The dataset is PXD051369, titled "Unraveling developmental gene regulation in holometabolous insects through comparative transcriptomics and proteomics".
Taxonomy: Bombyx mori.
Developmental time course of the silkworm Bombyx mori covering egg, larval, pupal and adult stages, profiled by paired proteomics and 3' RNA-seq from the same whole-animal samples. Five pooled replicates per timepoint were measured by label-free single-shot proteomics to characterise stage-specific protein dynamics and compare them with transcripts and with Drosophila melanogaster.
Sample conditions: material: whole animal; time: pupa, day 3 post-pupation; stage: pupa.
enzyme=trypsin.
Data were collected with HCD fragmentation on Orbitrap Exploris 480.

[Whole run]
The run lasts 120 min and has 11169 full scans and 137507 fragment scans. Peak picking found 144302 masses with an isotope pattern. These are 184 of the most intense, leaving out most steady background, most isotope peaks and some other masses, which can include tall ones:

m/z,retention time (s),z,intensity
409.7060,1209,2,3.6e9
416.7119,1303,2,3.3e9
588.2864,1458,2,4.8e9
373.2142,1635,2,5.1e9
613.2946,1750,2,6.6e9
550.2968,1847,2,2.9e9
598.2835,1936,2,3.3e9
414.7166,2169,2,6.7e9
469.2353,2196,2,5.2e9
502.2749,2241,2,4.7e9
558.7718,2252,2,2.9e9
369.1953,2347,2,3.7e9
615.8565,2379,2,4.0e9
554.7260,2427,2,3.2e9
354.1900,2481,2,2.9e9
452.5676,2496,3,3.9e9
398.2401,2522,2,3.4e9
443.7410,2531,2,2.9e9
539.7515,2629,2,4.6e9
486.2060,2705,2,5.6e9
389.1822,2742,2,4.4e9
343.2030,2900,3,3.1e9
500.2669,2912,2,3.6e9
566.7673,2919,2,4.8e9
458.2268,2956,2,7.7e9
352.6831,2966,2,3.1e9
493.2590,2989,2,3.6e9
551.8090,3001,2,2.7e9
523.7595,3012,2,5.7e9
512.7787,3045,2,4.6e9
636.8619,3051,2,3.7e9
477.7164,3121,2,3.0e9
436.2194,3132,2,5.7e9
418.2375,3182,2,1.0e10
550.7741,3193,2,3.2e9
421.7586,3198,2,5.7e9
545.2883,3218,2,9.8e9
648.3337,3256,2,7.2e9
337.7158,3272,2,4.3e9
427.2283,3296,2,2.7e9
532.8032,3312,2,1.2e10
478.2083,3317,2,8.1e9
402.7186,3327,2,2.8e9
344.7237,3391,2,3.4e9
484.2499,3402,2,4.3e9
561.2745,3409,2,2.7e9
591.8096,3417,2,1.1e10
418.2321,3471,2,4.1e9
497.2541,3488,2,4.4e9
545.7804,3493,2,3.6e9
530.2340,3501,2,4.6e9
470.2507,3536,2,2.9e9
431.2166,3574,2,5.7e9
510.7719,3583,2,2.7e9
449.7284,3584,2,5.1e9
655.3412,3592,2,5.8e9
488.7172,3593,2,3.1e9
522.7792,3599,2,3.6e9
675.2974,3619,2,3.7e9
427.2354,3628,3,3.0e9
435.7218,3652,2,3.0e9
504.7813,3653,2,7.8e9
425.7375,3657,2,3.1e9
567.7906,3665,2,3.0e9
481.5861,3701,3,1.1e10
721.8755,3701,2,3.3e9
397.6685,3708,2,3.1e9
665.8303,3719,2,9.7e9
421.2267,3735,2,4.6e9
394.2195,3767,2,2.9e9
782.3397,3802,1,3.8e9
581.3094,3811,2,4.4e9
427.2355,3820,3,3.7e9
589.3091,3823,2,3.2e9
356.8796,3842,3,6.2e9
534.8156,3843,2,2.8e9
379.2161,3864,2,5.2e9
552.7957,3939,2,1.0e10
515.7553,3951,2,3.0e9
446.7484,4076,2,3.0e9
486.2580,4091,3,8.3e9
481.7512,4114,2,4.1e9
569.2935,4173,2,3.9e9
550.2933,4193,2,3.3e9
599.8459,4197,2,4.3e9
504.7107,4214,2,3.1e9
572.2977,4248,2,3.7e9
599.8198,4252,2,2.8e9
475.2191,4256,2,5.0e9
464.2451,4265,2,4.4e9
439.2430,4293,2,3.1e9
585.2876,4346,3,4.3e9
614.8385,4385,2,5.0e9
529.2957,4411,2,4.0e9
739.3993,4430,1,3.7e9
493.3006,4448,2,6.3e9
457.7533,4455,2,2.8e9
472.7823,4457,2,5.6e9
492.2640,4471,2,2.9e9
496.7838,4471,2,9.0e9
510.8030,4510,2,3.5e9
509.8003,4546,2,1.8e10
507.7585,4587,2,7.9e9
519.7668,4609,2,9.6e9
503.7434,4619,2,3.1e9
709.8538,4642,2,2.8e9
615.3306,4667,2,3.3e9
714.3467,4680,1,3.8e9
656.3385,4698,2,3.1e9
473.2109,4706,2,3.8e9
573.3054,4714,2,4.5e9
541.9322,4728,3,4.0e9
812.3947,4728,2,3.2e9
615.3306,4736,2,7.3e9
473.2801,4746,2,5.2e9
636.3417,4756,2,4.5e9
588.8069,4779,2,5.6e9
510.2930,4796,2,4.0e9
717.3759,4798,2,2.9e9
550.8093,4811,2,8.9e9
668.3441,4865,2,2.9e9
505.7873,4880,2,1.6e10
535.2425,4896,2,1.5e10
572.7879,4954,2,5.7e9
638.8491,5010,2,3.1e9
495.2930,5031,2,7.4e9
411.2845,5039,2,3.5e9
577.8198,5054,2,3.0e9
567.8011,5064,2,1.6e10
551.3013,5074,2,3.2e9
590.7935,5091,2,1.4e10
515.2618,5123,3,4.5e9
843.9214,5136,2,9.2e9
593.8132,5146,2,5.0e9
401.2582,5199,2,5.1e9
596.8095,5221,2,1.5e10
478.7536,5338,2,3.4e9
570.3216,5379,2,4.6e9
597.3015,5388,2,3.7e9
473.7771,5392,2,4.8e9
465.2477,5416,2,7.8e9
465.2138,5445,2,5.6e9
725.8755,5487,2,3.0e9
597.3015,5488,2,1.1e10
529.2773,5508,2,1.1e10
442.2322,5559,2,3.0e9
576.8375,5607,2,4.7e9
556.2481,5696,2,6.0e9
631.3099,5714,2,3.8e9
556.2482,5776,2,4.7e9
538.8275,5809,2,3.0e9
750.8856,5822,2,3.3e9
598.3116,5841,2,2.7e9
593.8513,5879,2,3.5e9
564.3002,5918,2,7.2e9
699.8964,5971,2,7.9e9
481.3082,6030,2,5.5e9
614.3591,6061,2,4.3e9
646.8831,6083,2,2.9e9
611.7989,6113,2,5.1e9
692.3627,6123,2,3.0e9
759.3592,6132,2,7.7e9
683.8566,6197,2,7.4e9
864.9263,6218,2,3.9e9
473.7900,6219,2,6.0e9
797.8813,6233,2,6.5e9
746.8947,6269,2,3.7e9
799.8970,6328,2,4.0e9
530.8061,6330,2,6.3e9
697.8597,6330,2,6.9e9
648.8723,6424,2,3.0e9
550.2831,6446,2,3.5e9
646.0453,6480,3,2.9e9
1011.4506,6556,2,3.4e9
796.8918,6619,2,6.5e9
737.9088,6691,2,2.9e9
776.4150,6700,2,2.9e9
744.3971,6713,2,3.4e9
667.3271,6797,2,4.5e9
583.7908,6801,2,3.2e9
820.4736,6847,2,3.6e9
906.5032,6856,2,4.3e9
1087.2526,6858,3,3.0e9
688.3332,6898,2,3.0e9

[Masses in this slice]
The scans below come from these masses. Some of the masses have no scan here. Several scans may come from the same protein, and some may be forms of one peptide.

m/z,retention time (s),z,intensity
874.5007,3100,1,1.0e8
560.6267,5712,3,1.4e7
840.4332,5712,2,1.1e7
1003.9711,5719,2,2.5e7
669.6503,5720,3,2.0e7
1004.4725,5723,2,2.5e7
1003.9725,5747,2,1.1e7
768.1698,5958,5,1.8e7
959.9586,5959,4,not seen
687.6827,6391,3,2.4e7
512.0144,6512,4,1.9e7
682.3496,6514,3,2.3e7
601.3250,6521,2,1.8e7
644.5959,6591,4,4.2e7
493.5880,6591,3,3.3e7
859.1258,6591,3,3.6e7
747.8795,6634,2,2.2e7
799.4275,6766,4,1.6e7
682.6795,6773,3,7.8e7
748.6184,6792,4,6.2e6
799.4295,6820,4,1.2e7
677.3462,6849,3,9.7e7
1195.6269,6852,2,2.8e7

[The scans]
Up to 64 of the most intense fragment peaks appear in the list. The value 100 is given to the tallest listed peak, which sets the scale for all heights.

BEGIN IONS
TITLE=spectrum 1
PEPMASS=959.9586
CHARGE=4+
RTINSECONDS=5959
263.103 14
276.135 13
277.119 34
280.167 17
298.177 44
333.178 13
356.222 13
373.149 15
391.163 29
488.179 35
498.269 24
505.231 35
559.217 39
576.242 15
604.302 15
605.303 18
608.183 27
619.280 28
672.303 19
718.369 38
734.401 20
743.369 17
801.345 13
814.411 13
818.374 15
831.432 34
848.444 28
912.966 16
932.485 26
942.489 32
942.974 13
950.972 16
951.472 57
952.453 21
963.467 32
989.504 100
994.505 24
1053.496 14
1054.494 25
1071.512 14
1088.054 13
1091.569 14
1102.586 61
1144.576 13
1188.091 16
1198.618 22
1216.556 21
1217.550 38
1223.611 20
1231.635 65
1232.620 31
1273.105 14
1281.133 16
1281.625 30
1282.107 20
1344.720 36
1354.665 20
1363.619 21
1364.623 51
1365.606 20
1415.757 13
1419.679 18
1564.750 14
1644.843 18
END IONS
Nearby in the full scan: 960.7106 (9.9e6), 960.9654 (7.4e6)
Possible identities:
- LTTFFENFEFDASNSVYFSKEEIKN[Deamidated]NHVHDVK [0.80]
- LTTFFENFEFDASNSVYFSKEEIKNN[Deamidated]HVHDVK [0.05]
Source protein: a variant or close relative of Sex-specific storage-protein 2 (SP2, P20613)
Peak annotations under the best match: {"298.177": "b3-H2O", "391.163": "FEN internal", "498.269": "y4", "734.401": "y6", "848.444": "y7", "912.966": "y15^2", "963.467": "y8", "994.505": "y16^2", "1091.569": "y9", "1144.576": "y19^2", "1188.091": "y20^2", "1223.611": "y21^2", "1281.133": "y22^2", "1281.625": "y22^2 isotope", "1354.665": "y23^2", "1364.623": "b23-H2O^2"}

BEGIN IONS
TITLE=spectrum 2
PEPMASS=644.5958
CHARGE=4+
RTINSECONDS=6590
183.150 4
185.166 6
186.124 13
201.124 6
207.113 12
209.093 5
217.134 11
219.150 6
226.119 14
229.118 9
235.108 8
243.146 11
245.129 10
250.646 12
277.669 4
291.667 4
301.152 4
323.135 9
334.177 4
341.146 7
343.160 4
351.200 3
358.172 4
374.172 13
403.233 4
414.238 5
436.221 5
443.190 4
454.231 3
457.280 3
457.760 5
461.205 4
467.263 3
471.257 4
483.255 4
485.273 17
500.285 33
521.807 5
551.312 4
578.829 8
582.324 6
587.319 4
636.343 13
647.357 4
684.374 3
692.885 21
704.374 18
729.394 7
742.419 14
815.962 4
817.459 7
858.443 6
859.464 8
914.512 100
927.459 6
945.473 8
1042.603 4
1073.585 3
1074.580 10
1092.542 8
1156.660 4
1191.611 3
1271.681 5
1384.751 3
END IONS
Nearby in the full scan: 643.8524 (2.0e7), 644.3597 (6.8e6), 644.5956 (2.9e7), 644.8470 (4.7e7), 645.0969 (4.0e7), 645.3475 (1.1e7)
Possible identities:
- GKDLAPFESFVLDNKPLGFPLDR [0.99]
Source protein: a variant or close relative of Sex-specific storage-protein 2 (SP2, P20613)
Peak annotations: {"186.124": "b2", "201.124": "DL-CO internal", "207.113": "SF-CO internal", "217.134": "PF-CO internal", "229.118": "DL internal", "235.108": "SF internal", "243.146": "NK internal", "245.129": "PF internal", "250.646": "y4^2", "291.667": "b6^2", "301.152": "b3", "334.177": "SFV internal", "343.160": "LDN internal", "358.172": "DNK internal", "374.172": "PFE internal", "403.233": "y3", "414.238": "b4", "457.280": "a5", "457.760": "y8^2", "461.205": "PFES internal", "467.263": "b5-H2O", "471.257": "LDNK internal", "483.255": "y4-NH3", "485.273": "b5", "500.285": "y4", "521.807": "y9^2", "578.829": "y10^2", "582.324": "b6", "636.343": "y11^2", "647.357": "y5", "684.374": "y12-NH3^2", "692.885": "y12^2", "704.374": "y6", "729.394": "b7", "742.419": "y13^2", "815.962": "y14^2", "817.459": "y7", "858.443": "b8", "859.464": "y15^2", "914.512": "y8", "927.459": "b9-H2O", "945.473": "b9", "1042.603": "y9", "1092.542": "b10", "1156.660": "y10", "1191.611": "b11", "1271.681": "y11", "1384.751": "y12"}

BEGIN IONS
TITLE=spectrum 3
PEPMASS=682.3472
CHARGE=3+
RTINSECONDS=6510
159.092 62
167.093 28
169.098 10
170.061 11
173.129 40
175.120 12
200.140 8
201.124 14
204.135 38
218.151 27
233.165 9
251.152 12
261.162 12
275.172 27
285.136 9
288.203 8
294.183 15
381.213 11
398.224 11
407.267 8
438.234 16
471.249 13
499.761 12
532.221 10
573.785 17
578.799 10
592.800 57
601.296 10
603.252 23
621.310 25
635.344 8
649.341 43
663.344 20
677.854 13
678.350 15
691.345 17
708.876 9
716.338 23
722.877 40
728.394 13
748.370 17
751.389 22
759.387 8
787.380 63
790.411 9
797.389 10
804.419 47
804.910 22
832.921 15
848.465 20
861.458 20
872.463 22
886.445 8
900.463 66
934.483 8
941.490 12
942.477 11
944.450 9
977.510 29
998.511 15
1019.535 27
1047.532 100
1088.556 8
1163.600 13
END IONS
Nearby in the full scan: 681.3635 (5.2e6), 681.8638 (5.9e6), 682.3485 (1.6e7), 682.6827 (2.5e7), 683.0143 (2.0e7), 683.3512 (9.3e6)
Possible identities: no peptide assigned

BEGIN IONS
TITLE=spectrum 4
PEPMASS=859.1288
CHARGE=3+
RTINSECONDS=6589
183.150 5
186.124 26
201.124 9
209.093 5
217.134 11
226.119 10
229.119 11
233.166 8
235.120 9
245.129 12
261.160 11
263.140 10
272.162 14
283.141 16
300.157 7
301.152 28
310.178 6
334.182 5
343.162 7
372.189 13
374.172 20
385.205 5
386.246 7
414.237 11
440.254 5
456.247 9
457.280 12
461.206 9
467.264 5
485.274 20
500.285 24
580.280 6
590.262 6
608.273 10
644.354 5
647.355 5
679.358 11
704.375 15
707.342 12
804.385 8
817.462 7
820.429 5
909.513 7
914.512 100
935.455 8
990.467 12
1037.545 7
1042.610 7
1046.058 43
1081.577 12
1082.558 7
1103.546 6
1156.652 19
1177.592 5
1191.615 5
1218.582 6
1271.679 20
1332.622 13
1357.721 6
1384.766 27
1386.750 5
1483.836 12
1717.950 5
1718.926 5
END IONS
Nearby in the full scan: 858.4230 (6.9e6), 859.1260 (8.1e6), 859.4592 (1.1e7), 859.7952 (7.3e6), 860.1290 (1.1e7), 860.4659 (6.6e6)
The same neutral mass as scan 2, at another charge and at about the same time. The peaks in common include scan 2's y5, y6, y7, y8, y9, y10, y11 and y12.
Possible identities:
- GKDLAPFESFVLDNKPLGFPLDR [0.99]
Source protein: a variant or close relative of Sex-specific storage-protein 2 (SP2, P20613)
Peak annotations: {"186.124": "b2", "201.124": "DL-CO internal", "217.134": "PF-CO internal", "229.119": "DL internal", "245.129": "PF internal", "283.141": "b3-H2O", "300.157": "DLA internal", "301.152": "b3", "343.162": "LDN internal", "374.172": "PFE internal", "414.237": "b4", "457.280": "a5", "461.206": "PFES internal", "467.264": "b5-H2O", "485.274": "b5", "500.285": "y4", "608.273": "PFESF internal", "647.355": "y5", "704.375": "y6", "707.342": "PFESFV internal", "817.462": "y7", "914.512": "y8", "1037.545": "y18-NH3^2", "1042.610": "y9", "1046.058": "y18^2", "1081.577": "y19^2", "1156.652": "y10", "1191.615": "b11", "1271.679": "y11", "1384.766": "y12", "1483.836": "y13", "1717.950": "y15"}

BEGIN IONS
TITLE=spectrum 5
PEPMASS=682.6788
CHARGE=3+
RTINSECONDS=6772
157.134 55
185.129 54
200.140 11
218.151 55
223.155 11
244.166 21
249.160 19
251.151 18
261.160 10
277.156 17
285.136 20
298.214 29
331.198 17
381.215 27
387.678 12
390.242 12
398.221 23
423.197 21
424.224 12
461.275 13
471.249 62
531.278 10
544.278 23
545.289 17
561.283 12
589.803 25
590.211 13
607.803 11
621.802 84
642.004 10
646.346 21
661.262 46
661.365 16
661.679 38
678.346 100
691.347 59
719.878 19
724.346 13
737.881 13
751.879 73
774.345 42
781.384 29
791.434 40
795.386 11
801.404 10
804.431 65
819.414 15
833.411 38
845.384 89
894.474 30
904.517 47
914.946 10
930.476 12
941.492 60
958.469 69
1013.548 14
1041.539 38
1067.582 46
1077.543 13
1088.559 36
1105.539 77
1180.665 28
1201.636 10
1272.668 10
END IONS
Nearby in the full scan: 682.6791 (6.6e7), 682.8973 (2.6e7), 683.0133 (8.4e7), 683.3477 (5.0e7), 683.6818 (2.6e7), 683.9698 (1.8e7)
Possible identities:
- [Acetyl]-M[Oxidation]RDEAIALFHLFYYAK [0.30]
Source protein: a variant or close relative of Sex-specific storage-protein 2 (SP2, P20613), if the peptide is right
Peak annotations: {"157.134": "AI-CO internal", "185.129": "AI internal", "200.140": "y2-H2O", "218.151": "y2", "223.155": "HL-CO internal", "251.151": "HL internal", "261.160": "LF internal", "285.136": "FH internal", "298.214": "IAL internal", "381.215": "y3", "387.678": "b6^2", "398.221": "LFH internal", "423.197": "b7^2", "424.224": "LFY internal", "471.249": "y7^2", "544.278": "y4", "545.289": "FHLF internal", "561.283": "HLFY internal", "621.802": "b10^2", "661.262": "b5", "678.346": "b11^2", "691.347": "y5", "751.879": "b12^2", "774.345": "b6", "781.384": "b7-CH4SO", "804.431": "y6", "833.411": "b13^2", "845.384": "b7", "894.474": "b8-CH4SO", "914.946": "b14^2", "930.476": "a8", "941.492": "y7", "958.469": "b8", "1041.539": "b9-CH4SO", "1077.543": "a9", "1088.559": "y8", "1105.539": "b9", "1201.636": "y9"}

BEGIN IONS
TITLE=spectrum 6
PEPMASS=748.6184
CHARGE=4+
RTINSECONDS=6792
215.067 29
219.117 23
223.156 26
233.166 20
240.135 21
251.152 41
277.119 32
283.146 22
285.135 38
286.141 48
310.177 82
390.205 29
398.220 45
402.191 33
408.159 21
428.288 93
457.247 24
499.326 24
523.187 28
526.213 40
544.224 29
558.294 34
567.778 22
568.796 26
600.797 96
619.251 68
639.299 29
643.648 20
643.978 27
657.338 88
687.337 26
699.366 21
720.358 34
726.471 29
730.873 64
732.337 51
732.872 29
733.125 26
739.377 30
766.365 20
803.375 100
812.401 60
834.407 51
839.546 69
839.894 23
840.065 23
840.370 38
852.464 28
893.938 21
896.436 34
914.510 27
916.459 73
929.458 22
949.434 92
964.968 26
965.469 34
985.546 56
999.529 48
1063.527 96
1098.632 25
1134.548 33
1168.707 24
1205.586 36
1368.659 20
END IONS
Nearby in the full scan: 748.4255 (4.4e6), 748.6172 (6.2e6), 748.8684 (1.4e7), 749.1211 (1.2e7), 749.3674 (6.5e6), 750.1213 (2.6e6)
Possible identities:
- M[Oxidation]RDEAIALFHLFYYAK[Carbamidomethyl]DFETFYK [0.90]
Source protein: a variant or close relative of Sex-specific storage-protein 2 (SP2, P20613)
Peak annotations: {"223.156": "HL-CO internal", "251.152": "HL internal", "277.119": "FE internal", "285.135": "FH internal", "310.177": "y2", "398.220": "LFH internal", "402.191": "b7^2", "457.247": "y3", "558.294": "y4", "567.778": "y8^2", "600.797": "b10^2", "619.251": "b5", "643.648": "y14^3", "643.978": "y14^3 isotope", "657.338": "b11^2", "687.337": "y5", "730.873": "b12^2", "732.337": "b6", "739.377": "b7-CH4SO", "766.365": "y11^2", "803.375": "b7", "812.401": "b13^2", "834.407": "y6", "839.894": "y12^2", "852.464": "b8-CH4SO", "893.938": "b14^2", "896.436": "y13^2", "916.459": "b8", "929.458": "b15^2", "949.434": "y7", "964.968": "y14^2", "965.469": "y14^2 isotope", "999.529": "b9-CH4SO", "1063.527": "b9", "1134.548": "y8", "1205.586": "y9", "1368.659": "y10"}

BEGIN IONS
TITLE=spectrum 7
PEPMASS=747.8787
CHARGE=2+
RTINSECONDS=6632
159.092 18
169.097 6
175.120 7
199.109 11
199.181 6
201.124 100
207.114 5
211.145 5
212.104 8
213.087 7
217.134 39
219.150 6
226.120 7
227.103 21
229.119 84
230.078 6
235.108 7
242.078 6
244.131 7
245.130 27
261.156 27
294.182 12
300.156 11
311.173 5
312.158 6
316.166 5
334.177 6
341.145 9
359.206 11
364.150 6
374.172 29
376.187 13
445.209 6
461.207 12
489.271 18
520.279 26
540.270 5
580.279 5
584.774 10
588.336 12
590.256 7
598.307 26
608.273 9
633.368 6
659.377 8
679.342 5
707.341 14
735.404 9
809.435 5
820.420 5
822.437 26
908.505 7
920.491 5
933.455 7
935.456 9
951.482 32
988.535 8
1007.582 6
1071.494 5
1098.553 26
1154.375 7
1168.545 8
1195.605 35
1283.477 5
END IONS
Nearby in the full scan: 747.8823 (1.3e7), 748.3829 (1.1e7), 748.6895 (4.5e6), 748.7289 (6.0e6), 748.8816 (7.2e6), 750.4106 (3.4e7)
Possible identities:
- DLAPFESFVLDNK [0.99]
Source protein: a variant or close relative of Sex-specific storage-protein 2 (SP2, P20613)
Peak annotations: {"169.097": "AP internal", "201.124": "a2", "207.114": "SF-CO internal", "217.134": "PF-CO internal", "229.119": "b2", "230.078": "DN internal", "235.108": "SF internal", "244.131": "y2-NH3", "245.130": "PF internal", "261.156": "y2", "300.156": "b3", "316.166": "APF internal", "334.177": "SFV internal", "359.206": "y6-H2O^2", "364.150": "FES internal", "374.172": "PFE internal", "376.187": "y3", "445.209": "APFE internal", "461.207": "PFES internal", "489.271": "y4", "588.336": "y5", "598.307": "y10^2", "608.273": "PFESF internal", "707.341": "PFESFV internal", "735.404": "y6", "822.437": "y7", "951.482": "y8", "1098.553": "y9", "1195.605": "y10"}

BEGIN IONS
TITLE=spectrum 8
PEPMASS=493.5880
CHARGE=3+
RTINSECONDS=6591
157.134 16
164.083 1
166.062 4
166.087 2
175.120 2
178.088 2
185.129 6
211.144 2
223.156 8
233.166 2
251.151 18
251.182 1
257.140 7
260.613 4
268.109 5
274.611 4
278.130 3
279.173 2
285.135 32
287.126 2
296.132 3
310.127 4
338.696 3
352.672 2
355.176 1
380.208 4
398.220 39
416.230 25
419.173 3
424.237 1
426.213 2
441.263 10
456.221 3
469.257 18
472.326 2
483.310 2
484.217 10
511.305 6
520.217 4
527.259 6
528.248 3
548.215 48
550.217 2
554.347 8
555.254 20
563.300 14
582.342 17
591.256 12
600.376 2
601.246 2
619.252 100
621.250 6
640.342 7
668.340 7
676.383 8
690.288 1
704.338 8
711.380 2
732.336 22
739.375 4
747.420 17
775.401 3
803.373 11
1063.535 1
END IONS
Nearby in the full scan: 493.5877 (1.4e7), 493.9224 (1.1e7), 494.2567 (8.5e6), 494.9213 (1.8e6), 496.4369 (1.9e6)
Compared with scan 6, this peptide measures about 1512.70 Da lighter. Shared peaks include that scan's b5, b6, b7 and b9.
Possible identities:
- M[Oxidation]RDEAIALFHLF [0.99]
Source protein: a variant or close relative of Sex-specific storage-protein 2 (SP2, P20613)
Peak annotations: {"157.134": "AI-CO internal", "166.087": "y1", "185.129": "AI internal", "223.156": "HL-CO internal", "251.151": "HL internal", "257.140": "FH-CO internal", "274.611": "b4^2", "279.173": "y2", "285.135": "FH internal", "310.127": "b5^2", "338.696": "y5^2", "355.176": "b3-CH4SO", "398.220": "y3-H2O", "416.230": "y3", "419.173": "b3", "469.257": "ALFH internal", "484.217": "b4-CH4SO", "511.305": "LFHL internal", "520.217": "a4", "548.215": "b4", "555.254": "b5-CH4SO", "563.300": "y4", "591.256": "a5", "601.246": "b5-H2O", "619.252": "b5", "668.340": "b6-CH4SO", "676.383": "y5", "704.338": "a6", "732.336": "b6", "739.375": "b7-CH4SO", "747.420": "y6", "803.373": "b7", "1063.535": "b9"}

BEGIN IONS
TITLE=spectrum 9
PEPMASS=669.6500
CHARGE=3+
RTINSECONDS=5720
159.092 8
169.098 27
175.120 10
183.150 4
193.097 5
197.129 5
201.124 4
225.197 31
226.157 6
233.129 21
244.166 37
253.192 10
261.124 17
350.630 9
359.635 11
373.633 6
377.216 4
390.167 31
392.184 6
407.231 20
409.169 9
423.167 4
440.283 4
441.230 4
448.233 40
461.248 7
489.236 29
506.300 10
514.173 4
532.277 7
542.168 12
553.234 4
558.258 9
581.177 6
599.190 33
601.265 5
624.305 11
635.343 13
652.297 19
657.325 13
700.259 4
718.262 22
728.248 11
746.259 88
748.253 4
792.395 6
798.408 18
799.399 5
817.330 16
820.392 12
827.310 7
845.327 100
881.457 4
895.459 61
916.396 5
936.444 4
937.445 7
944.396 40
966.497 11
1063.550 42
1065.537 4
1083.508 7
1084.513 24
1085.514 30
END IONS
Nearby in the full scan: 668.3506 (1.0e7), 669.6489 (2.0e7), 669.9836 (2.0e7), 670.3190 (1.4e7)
Possible identities:
- [Acetyl]-SDC[Carbamidomethyl]HGFVVPAPYEVYPK [0.85]
Source protein: a variant or close relative of Sex-specific storage-protein 2 (SP2, P20613)
Peak annotations: {"169.098": "PA internal", "197.129": "VP internal", "226.157": "y2-H2O", "233.129": "PY-CO internal", "244.166": "y2", "261.124": "PY internal", "373.633": "b6^2", "390.167": "PYE internal", "392.184": "YEV internal", "407.231": "y3", "423.167": "b7^2", "441.230": "HGFV internal", "448.233": "y7^2", "489.236": "PYEV internal", "506.300": "y4", "514.173": "a4", "532.277": "y9^2", "542.168": "b4", "558.258": "PAPYE internal", "581.177": "b5-H2O", "599.190": "b5", "635.343": "y5", "652.297": "PYEVY internal", "657.325": "PAPYEV internal", "718.262": "a6", "728.248": "b6-H2O", "746.259": "b6", "798.408": "y6", "817.330": "a7", "827.310": "b7-H2O", "845.327": "b7", "895.459": "y7", "916.396": "a8", "944.396": "b8", "966.497": "y8", "1063.550": "y9"}

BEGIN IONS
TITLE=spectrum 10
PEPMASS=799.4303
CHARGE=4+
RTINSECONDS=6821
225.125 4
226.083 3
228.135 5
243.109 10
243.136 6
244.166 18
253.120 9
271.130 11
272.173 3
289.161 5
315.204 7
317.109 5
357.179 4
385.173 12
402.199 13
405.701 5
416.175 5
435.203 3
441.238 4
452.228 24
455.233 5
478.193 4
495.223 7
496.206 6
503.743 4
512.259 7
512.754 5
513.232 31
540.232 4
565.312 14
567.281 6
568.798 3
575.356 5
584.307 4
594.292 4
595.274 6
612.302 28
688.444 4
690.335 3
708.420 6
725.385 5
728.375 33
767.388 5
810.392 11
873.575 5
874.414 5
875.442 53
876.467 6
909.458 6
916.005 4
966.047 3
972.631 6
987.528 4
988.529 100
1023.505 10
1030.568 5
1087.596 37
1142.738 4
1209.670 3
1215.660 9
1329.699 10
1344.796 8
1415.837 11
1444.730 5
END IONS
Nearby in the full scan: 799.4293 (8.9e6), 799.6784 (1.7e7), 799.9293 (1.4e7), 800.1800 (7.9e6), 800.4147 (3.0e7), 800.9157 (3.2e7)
Possible identities:
- LNHSPFNVNIEVDSNVASDAVVK[Carbamidomethyl]IFLAPK [0.75]
Source protein: a variant or close relative of Sex-specific storage-protein 2 (SP2, P20613), if the peptide is right
Peak annotations: {"228.135": "b2", "244.166": "y2", "315.204": "y3", "317.109": "DSN internal", "357.179": "NIE internal", "405.701": "b7^2", "435.203": "b4-NH3", "452.228": "b4", "455.233": "b8^2", "503.743": "b9-NH3^2", "512.259": "b9^2", "568.798": "b10^2", "575.356": "y5", "688.444": "y6", "708.420": "y13^2", "810.392": "b7", "909.458": "b8", "916.005": "y17^2", "972.631": "y8", "1023.505": "b9", "1142.738": "y10", "1344.796": "y12", "1415.837": "y13"}

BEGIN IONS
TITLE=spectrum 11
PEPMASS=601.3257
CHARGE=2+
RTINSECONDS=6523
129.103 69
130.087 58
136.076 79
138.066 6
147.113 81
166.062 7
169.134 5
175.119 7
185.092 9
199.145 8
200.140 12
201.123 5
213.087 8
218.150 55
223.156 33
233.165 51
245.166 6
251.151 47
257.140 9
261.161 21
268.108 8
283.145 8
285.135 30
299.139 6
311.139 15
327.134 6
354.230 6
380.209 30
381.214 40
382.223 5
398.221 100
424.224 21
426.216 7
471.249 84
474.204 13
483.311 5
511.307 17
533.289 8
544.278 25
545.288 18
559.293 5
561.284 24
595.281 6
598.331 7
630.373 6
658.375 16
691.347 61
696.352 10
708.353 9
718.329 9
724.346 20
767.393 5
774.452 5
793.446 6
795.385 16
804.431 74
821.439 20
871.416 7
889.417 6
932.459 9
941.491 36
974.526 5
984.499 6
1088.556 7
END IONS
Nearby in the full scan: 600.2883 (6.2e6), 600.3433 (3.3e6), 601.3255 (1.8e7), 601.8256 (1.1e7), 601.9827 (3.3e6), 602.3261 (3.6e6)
Possible identities:
- LFHLFYYAK [0.99]
Source protein: a variant or close relative of Sex-specific storage-protein 2 (SP2, P20613)
Peak annotations: {"129.103": "y1-H2O", "130.087": "y1-NH3", "136.076": "imm(Y)", "147.113": "y1", "200.140": "y2-H2O", "201.123": "y2-NH3", "218.150": "y2", "223.156": "HL-CO internal", "233.165": "a2", "251.151": "HL internal", "257.140": "FH-CO internal", "261.161": "b2", "283.145": "FY-CO internal", "285.135": "FH internal", "299.139": "YY-CO internal", "311.139": "FY internal", "327.134": "YY internal", "380.209": "b3-H2O", "381.214": "y3", "398.221": "b3", "424.224": "LFY internal", "471.249": "y7^2", "474.204": "FYY internal", "483.311": "a4", "511.307": "b4", "544.278": "y4", "545.288": "FHLF internal", "561.284": "HLFY internal", "630.373": "a5", "658.375": "b5", "691.347": "y5", "793.446": "a6", "804.431": "y6", "821.439": "b6", "941.491": "y7", "984.499": "b7", "1088.556": "y8"}

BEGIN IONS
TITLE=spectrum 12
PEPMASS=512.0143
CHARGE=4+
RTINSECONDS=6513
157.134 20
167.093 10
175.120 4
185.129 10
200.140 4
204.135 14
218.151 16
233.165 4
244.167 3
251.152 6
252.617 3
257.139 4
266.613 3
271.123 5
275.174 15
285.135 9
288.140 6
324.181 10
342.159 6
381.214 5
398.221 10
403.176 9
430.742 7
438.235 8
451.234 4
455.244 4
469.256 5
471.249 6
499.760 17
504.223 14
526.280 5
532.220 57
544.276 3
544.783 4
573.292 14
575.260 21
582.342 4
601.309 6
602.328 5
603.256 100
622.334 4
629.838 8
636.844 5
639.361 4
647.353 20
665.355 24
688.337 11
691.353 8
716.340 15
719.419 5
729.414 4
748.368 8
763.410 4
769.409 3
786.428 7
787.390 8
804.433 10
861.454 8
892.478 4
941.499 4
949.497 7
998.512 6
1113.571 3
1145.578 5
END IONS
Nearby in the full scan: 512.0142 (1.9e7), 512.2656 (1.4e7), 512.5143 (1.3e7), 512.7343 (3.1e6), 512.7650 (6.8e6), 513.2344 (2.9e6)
Compared with scan 11, this peptide measures about 843.39 Da heavier. Shared peaks include scan 11's y2, y3, y4, y5 and y6.
Possible identities:
- MRDEAIALFH[Carbamidomethyl]LFYYAK [0.55]
- MRDEAIALFHLFYYAK[Carbamidomethyl] [0.15]
Source protein: a variant or close relative of Sex-specific storage-protein 2 (SP2, P20613), if the peptide is right
Peak annotations under the best match: {"157.134": "AI-CO internal", "185.129": "AI internal", "200.140": "y2-H2O", "218.151": "y2", "266.613": "b4^2", "271.123": "b2-NH3", "342.159": "FH[Carbamidomethyl] internal", "381.214": "y3", "403.176": "b3", "455.244": "LFH[Carbamidomethyl] internal", "499.760": "y7^2", "504.223": "a4", "526.280": "ALFH[Carbamidomethyl] internal", "532.220": "b4", "544.276": "y4", "573.292": "y8^2", "575.260": "a5", "603.256": "b5", "629.838": "y9^2", "665.355": "y10^2", "691.353": "y5", "716.340": "b6", "804.433": "y6", "998.512": "y7", "1145.578": "y8"}

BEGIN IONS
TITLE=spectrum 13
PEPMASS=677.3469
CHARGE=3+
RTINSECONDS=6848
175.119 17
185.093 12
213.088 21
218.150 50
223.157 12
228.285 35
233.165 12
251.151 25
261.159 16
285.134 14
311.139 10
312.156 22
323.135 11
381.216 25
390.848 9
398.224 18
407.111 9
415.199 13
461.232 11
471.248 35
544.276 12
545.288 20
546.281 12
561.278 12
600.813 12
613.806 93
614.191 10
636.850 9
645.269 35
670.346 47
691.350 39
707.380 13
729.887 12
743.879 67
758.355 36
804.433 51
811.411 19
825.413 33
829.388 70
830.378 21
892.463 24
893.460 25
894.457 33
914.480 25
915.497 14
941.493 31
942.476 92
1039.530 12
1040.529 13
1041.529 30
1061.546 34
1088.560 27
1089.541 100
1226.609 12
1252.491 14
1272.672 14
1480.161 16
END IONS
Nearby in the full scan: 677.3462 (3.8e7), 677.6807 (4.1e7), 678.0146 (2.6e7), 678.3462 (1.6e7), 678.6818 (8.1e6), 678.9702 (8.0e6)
Against scan 11, the neutral mass is about 828.38 Da heavier. Recurring here: scan 11's y2, y3, y4, y5, y6, y7, y7^2 and y8. Shifted by that mass: that scan's b2 to 1089.541 (b9 here), b3 to 1226.609 (b10 here).
Possible identities:
- [Acetyl]-MRDEAIALFHLFYYAK [0.65]
Source protein: a variant or close relative of Sex-specific storage-protein 2 (SP2, P20613), if the peptide is right
Peak annotations: {"218.150": "y2", "223.157": "HL-CO internal", "233.165": "LF-CO internal", "251.151": "HL internal", "261.159": "LF internal", "285.134": "FH internal", "311.139": "FY internal", "323.135": "b5^2", "381.216": "y3", "415.199": "b7^2", "471.248": "y7^2", "544.276": "y4", "545.288": "FHLF internal", "613.806": "b10^2", "636.850": "y10^2", "645.269": "b5", "670.346": "b11^2", "691.350": "y5", "743.879": "b12^2", "758.355": "b6", "804.433": "y6", "825.413": "b13^2", "829.388": "b7", "914.480": "a8", "941.493": "y7", "942.476": "b8", "1061.546": "a9", "1088.560": "y8", "1089.541": "b9", "1226.609": "b10", "1272.672": "y10"}

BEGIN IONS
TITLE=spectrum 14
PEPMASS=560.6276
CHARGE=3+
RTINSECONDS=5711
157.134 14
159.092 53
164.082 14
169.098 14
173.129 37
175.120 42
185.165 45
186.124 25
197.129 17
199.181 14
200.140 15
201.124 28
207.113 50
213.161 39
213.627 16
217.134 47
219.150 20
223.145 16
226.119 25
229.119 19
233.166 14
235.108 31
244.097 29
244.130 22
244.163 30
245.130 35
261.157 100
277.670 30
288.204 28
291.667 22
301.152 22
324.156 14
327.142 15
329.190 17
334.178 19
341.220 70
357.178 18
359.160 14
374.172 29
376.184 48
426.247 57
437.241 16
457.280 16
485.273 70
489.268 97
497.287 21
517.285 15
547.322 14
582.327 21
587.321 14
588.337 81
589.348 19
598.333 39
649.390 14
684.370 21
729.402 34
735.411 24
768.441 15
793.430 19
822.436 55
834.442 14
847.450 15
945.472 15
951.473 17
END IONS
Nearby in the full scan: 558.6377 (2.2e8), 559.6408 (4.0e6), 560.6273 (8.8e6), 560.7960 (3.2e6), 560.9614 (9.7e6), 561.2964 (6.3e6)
Compared with scan 7, the neutral mass is about 185.12 Da heavier. Shared peaks include scan 7's y2, y3, y4, y5, y6, y7 and y8. Shifted by that mass: scan 7's b3 to 485.273 (b5 here).
Possible identities:
- GKDLAPFESFVLDNK [0.99]
Source protein: a variant or close relative of Sex-specific storage-protein 2 (SP2, P20613)
Peak annotations: {"169.098": "b2-NH3", "186.124": "b2", "244.130": "y2-NH3", "261.157": "y2", "291.667": "b6^2", "301.152": "b3", "334.178": "SFV internal", "359.160": "y3-NH3", "374.172": "PFE internal", "376.184": "y3", "457.280": "a5", "485.273": "b5", "489.268": "y4", "582.327": "b6", "588.337": "y5", "729.402": "b7", "735.411": "y6", "822.436": "y7", "945.472": "b9", "951.473": "y8"}

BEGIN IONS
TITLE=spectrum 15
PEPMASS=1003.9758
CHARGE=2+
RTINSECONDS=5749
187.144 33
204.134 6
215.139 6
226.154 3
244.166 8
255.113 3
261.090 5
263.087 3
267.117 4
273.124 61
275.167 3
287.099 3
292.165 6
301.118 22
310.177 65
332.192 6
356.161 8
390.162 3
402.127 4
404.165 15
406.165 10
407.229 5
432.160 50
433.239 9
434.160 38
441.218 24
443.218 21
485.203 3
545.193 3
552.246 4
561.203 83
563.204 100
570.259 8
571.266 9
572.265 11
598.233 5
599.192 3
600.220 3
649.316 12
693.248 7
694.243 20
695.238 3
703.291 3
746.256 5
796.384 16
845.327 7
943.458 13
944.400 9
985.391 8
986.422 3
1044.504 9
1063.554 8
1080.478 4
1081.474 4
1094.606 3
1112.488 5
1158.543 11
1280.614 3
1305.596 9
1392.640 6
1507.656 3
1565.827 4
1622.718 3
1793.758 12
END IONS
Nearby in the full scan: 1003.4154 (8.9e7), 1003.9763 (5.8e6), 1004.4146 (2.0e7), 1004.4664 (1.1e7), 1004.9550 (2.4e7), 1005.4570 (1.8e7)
Same neutral mass and time as scan 9, whose b5, b6, b7, b8, y2, y3 and y9 are here too. So this is probably the same peptide, although on its own this scan gives no match.
Possible identities: no confident match

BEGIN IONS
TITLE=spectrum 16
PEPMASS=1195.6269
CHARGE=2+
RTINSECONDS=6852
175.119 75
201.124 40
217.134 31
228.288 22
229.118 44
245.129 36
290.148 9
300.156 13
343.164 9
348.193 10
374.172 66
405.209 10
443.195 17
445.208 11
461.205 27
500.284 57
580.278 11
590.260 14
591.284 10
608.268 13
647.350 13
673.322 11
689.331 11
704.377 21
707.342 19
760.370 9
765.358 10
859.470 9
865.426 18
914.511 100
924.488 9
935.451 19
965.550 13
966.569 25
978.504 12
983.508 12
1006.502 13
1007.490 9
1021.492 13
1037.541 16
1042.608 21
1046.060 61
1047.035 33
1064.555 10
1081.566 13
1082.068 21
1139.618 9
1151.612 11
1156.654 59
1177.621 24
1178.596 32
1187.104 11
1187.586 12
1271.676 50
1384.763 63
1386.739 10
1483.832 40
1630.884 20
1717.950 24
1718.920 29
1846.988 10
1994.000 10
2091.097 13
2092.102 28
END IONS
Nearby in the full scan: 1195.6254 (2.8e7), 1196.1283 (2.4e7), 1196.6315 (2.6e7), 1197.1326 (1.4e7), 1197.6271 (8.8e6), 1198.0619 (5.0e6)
Against scan 2, the neutral mass is about 185.11 Da lighter. Shared peaks include that scan's y5, y6, y8, y9, y10, y11, y12 and y15^2. Shifted by that mass: that scan's b4 to 229.118 (b2 here), b5 to 300.156 (b3 here), b8 to 673.322 (b6 here), b11 to 1006.502 (b9 here).
Possible identities:
- DLAPFESFVLDNKPLGFPLDR [0.99]
Source protein: a variant or close relative of Sex-specific storage-protein 2 (SP2, P20613)
Peak annotations: {"175.119": "y1", "201.124": "a2", "217.134": "PF-CO internal", "229.118": "b2", "245.129": "PF internal", "290.148": "y2", "300.156": "b3", "343.164": "LDN internal", "374.172": "PFE internal", "445.208": "APFE internal", "461.205": "PFES internal", "500.284": "y4", "647.350": "y5", "673.322": "b6", "704.377": "y6", "707.342": "PFESFV internal", "859.470": "y15^2", "914.511": "y8", "1006.502": "b9", "1037.541": "y18-NH3^2", "1042.608": "y9", "1046.060": "y18^2", "1081.566": "y19^2", "1082.068": "y19^2 isotope", "1139.618": "y10-NH3", "1156.654": "y10", "1187.104": "precursor-NH3^2", "1271.676": "y11", "1384.763": "y12", "1483.832": "y13", "1630.884": "y14", "1717.950": "y15", "1846.988": "y16", "2091.097": "y18", "2092.102": "y18 isotope"}

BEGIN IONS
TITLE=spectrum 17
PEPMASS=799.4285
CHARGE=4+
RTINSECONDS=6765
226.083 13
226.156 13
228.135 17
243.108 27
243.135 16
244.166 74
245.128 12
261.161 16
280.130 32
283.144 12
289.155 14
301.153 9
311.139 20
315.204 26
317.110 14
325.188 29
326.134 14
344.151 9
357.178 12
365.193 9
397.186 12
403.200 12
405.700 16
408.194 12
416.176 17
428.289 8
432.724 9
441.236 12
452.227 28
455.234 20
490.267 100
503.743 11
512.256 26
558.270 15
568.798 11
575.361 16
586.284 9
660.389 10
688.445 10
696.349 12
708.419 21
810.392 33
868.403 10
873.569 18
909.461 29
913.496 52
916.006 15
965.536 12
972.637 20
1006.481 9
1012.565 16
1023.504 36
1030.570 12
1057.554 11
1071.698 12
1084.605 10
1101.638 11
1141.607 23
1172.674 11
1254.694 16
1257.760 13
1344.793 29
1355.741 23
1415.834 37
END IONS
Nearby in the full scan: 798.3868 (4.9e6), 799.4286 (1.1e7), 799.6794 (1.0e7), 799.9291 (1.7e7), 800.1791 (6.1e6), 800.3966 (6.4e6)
Possible identities:
- LNHSPFNVNIEVDSNVASDAVVK[Carbamidomethyl]IFLAPK [0.75]
Source protein: a variant or close relative of Sex-specific storage-protein 2 (SP2, P20613), if the peptide is right
Peak annotations: {"226.156": "y2-H2O", "228.135": "b2", "243.135": "IE internal", "244.166": "y2", "245.128": "PF internal", "261.161": "IF internal", "301.153": "SNV internal", "315.204": "y3", "317.110": "DSN internal", "357.178": "NIE internal", "365.193": "b3", "397.186": "b7-NH3^2", "405.700": "b7^2", "416.176": "VDSN internal", "428.289": "y4", "452.227": "b4", "455.234": "b8^2", "503.743": "b9-NH3^2", "512.256": "b9^2", "568.798": "b10^2", "575.361": "y5", "688.445": "y6", "696.349": "b6", "708.419": "y13^2", "810.392": "b7", "909.461": "b8", "916.006": "y17^2", "965.536": "y18^2", "972.637": "y8", "1006.481": "b9-NH3", "1023.504": "b9", "1071.698": "y9", "1257.760": "y11", "1344.793": "y12", "1415.834": "y13"}

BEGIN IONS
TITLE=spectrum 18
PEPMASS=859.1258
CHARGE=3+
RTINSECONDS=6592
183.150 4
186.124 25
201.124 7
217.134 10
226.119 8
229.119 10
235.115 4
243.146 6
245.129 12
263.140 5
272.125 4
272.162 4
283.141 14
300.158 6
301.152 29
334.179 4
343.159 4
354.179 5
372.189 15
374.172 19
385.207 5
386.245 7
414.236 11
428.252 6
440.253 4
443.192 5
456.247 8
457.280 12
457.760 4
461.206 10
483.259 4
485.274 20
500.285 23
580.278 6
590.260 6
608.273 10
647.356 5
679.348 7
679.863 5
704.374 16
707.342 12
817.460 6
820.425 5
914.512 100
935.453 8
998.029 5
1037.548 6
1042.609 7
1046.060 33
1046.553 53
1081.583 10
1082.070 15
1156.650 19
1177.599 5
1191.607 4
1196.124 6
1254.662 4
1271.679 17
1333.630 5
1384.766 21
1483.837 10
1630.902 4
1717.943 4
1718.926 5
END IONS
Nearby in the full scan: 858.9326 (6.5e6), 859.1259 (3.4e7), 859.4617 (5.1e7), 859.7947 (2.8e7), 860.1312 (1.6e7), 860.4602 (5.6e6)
Same neutral mass as scan 2, at another charge and at about the same time. Shared peaks include scan 2's y6, y7, y8, y8^2, y9, y10, y11 and y12.
Possible identities:
- GKDLAPFESFVLDNKPLGFPLDR [0.99]
Source protein: a variant or close relative of Sex-specific storage-protein 2 (SP2, P20613)
Peak annotations: {"186.124": "b2", "201.124": "DL-CO internal", "217.134": "PF-CO internal", "229.119": "DL internal", "243.146": "NK internal", "245.129": "PF internal", "283.141": "b3-H2O", "300.158": "DLA internal", "301.152": "b3", "334.179": "SFV internal", "374.172": "PFE internal", "414.236": "b4", "428.252": "KDLA internal", "457.280": "a5", "457.760": "y8^2", "461.206": "PFES internal", "483.259": "y4-NH3", "485.274": "b5", "500.285": "y4", "608.273": "PFESF internal", "647.356": "y5", "704.374": "y6", "707.342": "PFESFV internal", "817.460": "y7", "914.512": "y8", "1037.548": "y18-NH3^2", "1042.609": "y9", "1046.060": "y18^2", "1046.553": "y18^2 isotope", "1156.650": "y10", "1191.607": "b11", "1254.662": "y11-NH3", "1271.679": "y11", "1384.766": "y12", "1483.837": "y13", "1630.902": "y14", "1717.943": "y15"}

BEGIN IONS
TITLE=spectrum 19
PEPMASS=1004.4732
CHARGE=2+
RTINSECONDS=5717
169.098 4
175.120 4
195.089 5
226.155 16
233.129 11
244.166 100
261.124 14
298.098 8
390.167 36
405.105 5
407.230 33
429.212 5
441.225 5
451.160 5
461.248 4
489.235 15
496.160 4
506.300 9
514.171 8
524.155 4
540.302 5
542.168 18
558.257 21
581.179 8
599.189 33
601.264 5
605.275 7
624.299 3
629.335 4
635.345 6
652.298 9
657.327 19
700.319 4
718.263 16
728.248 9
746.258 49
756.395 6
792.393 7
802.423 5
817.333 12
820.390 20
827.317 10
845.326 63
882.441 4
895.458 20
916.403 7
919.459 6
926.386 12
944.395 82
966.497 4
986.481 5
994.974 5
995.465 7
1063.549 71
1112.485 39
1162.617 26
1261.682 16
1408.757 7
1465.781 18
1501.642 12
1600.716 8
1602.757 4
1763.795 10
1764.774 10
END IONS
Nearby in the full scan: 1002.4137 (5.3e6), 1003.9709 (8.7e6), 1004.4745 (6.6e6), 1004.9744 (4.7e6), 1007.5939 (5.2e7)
Possible identities:
- [Carbamyl]-SDC[Carbamidomethyl]HGFVVPAPYEVYPK [0.50]
Source protein: a variant or close relative of Sex-specific storage-protein 2 (SP2, P20613), if the peptide is right
Peak annotations: {"226.155": "y2-H2O", "244.166": "y2", "390.167": "PYE internal", "407.230": "y3", "429.212": "PAPY internal", "441.225": "HGFV internal", "489.235": "PYEV internal", "506.300": "y4", "558.257": "PAPYE internal", "635.345": "y5", "652.298": "PYEVY internal", "657.327": "PAPYEV internal", "895.458": "y7", "966.497": "y8", "995.465": "precursor-H2O^2", "1063.549": "y9", "1162.617": "y10", "1261.682": "y11", "1408.757": "y12", "1465.781": "y13", "1764.774": "b15"}

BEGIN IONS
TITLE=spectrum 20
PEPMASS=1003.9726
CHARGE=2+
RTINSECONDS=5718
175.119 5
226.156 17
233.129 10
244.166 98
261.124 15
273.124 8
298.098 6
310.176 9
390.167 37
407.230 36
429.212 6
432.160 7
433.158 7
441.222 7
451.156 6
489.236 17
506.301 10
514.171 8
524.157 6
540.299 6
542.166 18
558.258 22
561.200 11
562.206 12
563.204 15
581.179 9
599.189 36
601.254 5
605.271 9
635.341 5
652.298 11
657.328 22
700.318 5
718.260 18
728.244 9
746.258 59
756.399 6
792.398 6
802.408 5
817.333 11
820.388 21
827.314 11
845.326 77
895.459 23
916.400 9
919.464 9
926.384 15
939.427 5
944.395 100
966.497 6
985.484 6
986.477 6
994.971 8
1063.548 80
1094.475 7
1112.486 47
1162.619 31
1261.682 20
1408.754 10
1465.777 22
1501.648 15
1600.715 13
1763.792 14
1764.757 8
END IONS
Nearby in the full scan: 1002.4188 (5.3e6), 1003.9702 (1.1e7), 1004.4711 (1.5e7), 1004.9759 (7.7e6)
The same neutral mass as scan 9, at another charge and at about the same time. The peaks in common include scan 9's b8, y2, y3, y4, y5, y7, y8 and y9.
Possible identities:
- [Acetyl]-SDC[Carbamidomethyl]HGFVVPAPYEVYPK [0.80]
Source protein: a variant or close relative of Sex-specific storage-protein 2 (SP2, P20613), if the peptide is right
Peak annotations: {"226.156": "y2-H2O", "233.129": "PY-CO internal", "244.166": "y2", "261.124": "PY internal", "298.098": "C[Carbamidomethyl]H internal", "390.167": "PYE internal", "407.230": "y3", "429.212": "PAPY internal", "489.236": "PYEV internal", "506.301": "y4", "514.171": "a4", "524.157": "b4-H2O", "542.166": "b4", "558.258": "PAPYE internal", "581.179": "b5-H2O", "599.189": "b5", "605.271": "b11^2", "635.341": "y5", "652.298": "PYEVY internal", "657.328": "PAPYEV internal", "718.260": "a6", "728.244": "b6-H2O", "746.258": "b6", "817.333": "a7", "827.314": "b7-H2O", "845.326": "b7", "895.459": "y7", "916.400": "a8", "926.384": "b8-H2O", "944.395": "b8", "966.497": "y8", "994.971": "precursor-H2O^2", "1063.548": "y9", "1094.475": "b10-H2O", "1112.486": "b10", "1162.619": "y10", "1261.682": "y11", "1408.754": "y12", "1465.777": "y13", "1501.648": "b13", "1600.715": "b14", "1763.792": "b15"}

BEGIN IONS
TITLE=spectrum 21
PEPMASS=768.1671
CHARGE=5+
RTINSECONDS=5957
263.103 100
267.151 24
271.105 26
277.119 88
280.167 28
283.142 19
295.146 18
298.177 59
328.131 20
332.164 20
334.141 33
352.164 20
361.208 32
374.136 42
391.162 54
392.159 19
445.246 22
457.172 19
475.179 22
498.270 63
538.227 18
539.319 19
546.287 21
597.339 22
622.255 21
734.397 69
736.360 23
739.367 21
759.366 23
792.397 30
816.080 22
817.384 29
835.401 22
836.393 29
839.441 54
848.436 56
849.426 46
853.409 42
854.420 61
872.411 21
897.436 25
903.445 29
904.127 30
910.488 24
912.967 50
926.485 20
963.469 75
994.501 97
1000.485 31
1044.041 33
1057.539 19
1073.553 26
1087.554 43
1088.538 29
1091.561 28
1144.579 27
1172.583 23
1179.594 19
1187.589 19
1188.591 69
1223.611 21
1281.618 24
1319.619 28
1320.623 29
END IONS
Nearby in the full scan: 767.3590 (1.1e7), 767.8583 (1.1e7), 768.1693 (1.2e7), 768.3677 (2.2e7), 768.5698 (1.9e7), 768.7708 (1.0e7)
Possible identities:
- LTTFFENFEFDASNSVYFSKEEIKNN[Deamidated]HVHDVK [0.60]
- LTTFFENFEFDASNSVYFSKEEIKN[Deamidated]NHVHDVK [0.35]
Source protein: a variant or close relative of Sex-specific storage-protein 2 (SP2, P20613)
Peak annotations under the best match: {"263.103": "FD internal", "267.151": "FF-CO internal", "277.119": "FE internal", "295.146": "FF internal", "298.177": "b3-H2O", "334.141": "FDA internal", "352.164": "N[Deamidated]HV internal", "361.208": "y3", "391.162": "FEN internal", "445.246": "b4-H2O", "498.270": "y4", "546.287": "y9^2", "597.339": "y5", "734.397": "y6", "739.367": "b6", "792.397": "y20^3", "816.080": "y21^3", "835.401": "b7-H2O", "836.393": "b7-NH3", "839.441": "y14^2", "849.426": "y7", "853.409": "b7", "854.420": "y22^3", "903.445": "y23^3", "912.967": "y15^2", "963.469": "y8", "994.501": "y16^2", "1000.485": "b8", "1044.041": "y17^2", "1073.553": "y9-H2O", "1087.554": "y18^2", "1091.561": "y9", "1144.579": "y19^2", "1223.611": "y21^2"}

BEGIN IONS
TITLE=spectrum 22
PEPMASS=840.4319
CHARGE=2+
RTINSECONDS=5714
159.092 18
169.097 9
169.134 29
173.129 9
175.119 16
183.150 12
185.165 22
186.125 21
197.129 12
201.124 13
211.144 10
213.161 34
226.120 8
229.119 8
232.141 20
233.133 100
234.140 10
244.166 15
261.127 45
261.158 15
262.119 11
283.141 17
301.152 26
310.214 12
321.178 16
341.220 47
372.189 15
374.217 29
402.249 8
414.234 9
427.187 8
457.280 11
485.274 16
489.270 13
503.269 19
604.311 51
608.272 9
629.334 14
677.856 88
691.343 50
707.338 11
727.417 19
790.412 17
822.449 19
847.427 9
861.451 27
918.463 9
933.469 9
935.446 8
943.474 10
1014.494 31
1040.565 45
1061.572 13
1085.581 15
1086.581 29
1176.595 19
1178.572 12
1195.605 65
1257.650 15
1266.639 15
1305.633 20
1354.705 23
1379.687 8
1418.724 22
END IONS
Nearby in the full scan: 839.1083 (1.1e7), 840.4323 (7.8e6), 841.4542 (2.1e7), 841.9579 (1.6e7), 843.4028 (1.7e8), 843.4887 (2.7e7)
Same neutral mass as scan 14, at another charge and at about the same time. Shared peaks include that scan's b2, b3, b5, y2 and y4.
Possible identities:
- GKDLAPFESFVLDNK [0.90]
Source protein: a variant or close relative of Sex-specific storage-protein 2 (SP2, P20613)
Peak annotations: {"169.097": "b2-NH3", "186.125": "b2", "261.158": "y2", "283.141": "b3-H2O", "301.152": "b3", "414.234": "b4", "457.280": "a5", "485.274": "b5", "489.270": "y4", "933.469": "y8-H2O", "1178.572": "y10-NH3", "1195.605": "y10", "1266.639": "y11"}
Probably mixed in: M[Oxidation]ILEDSLAVSPWSSK/2 at m/z 839.92, with b2 261.127, y3 321.178, y5 604.311, y6 691.343, y7 790.412, y8 861.451, y10 1061.572, y11 1176.595, y12 1305.633, y13 1418.724

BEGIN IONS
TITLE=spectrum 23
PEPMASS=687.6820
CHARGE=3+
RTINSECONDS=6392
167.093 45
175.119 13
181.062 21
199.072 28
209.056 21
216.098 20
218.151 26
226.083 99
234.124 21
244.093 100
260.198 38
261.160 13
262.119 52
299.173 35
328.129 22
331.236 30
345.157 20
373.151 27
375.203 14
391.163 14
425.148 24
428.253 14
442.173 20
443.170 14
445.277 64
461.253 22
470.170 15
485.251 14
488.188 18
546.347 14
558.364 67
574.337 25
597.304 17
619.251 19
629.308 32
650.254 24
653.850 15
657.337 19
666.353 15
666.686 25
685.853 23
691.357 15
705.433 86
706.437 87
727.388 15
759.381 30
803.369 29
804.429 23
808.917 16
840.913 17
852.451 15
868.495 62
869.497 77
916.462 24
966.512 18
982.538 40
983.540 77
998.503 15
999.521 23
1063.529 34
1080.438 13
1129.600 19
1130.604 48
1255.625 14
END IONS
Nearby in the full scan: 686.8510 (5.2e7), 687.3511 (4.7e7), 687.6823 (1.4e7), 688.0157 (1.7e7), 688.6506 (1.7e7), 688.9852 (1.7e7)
Possible identities:
- M[Oxidation]RDEAIALFH[Carbamidomethyl]LFYYAK [0.40]
Source protein: a variant or close relative of Sex-specific storage-protein 2 (SP2, P20613), if the peptide is right
Peak annotations: {"218.151": "y2", "619.251": "b5", "629.308": "b10^2", "666.353": "precursor-CH4SO^3", "666.686": "precursor-CH4SO^3 isotope", "685.853": "b11^2", "691.357": "y5", "759.381": "b12^2", "803.369": "b7", "804.429": "y6", "840.913": "b13^2", "916.462": "b8", "998.503": "y7", "1063.529": "b9"}

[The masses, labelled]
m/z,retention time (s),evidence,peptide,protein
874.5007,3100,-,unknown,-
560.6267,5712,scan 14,GKDLAPFESFVLDNK,a variant or close relative of SP2
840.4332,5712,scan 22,GKDLAPFESFVLDNK,a variant or close relative of SP2
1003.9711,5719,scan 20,[Acetyl]-SDC[Carbamidomethyl]HGFVVPAPYEVYPK (uncertain),"a variant or close relative of SP2, if the peptide is right"
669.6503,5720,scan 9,[Acetyl]-SDC[Carbamidomethyl]HGFVVPAPYEVYPK,a variant or close relative of SP2
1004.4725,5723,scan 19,[Carbamyl]-SDC[Carbamidomethyl]HGFVVPAPYEVYPK (only a guess),"a variant or close relative of SP2, if the peptide is right"
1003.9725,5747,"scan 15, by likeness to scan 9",[Acetyl]-SDC[Carbamidomethyl]HGFVVPAPYEVYPK,a variant or close relative of SP2
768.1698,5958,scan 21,LTTFFENFEFDASNSVYFSKEEIKNN[Deamidated]HVHDVK (site uncertain),a variant or close relative of SP2
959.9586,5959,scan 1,LTTFFENFEFDASNSVYFSKEEIKN[Deamidated]NHVHDVK (site uncertain),a variant or close relative of SP2
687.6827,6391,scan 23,M[Oxidation]RDEAIALFH[Carbamidomethyl]LFYYAK (only a guess),"a variant or close relative of SP2, if the peptide is right"
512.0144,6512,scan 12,MRDEAIALFH[Carbamidomethyl]LFYYAK (uncertain),"a variant or close relative of SP2, if the peptide is right"
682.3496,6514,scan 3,unknown,-
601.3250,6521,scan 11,LFHLFYYAK,a variant or close relative of SP2
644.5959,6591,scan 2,GKDLAPFESFVLDNKPLGFPLDR,a variant or close relative of SP2
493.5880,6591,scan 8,M[Oxidation]RDEAIALFHLF,a variant or close relative of SP2
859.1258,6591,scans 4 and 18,GKDLAPFESFVLDNKPLGFPLDR,a variant or close relative of SP2
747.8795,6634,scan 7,DLAPFESFVLDNK,a variant or close relative of SP2
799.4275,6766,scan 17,LNHSPFNVNIEVDSNVASDAVVK[Carbamidomethyl]IFLAPK (uncertain),"a variant or close relative of SP2, if the peptide is right"
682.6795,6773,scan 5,[Acetyl]-M[Oxidation]RDEAIALFHLFYYAK (only a guess),"a variant or close relative of SP2, if the peptide is right"
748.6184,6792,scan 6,M[Oxidation]RDEAIALFHLFYYAK[Carbamidomethyl]DFETFYK,a variant or close relative of SP2
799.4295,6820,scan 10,LNHSPFNVNIEVDSNVASDAVVK[Carbamidomethyl]IFLAPK (uncertain),"a variant or close relative of SP2, if the peptide is right"
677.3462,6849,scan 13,[Acetyl]-MRDEAIALFHLFYYAK (uncertain),"a variant or close relative of SP2, if the peptide is right"
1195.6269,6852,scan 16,DLAPFESFVLDNKPLGFPLDR,a variant or close relative of SP2

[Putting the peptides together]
- Scans 1, 2, 4, 6, 7, 8, 9, 11, 14, 16, 18, 21 and 22: 9 peptides of Sex-specific storage-protein 2 (SP2, P20613) or of its close relatives. Scans 5, 10, 12, 13, 17, 19, 20 and 23 may belong here too.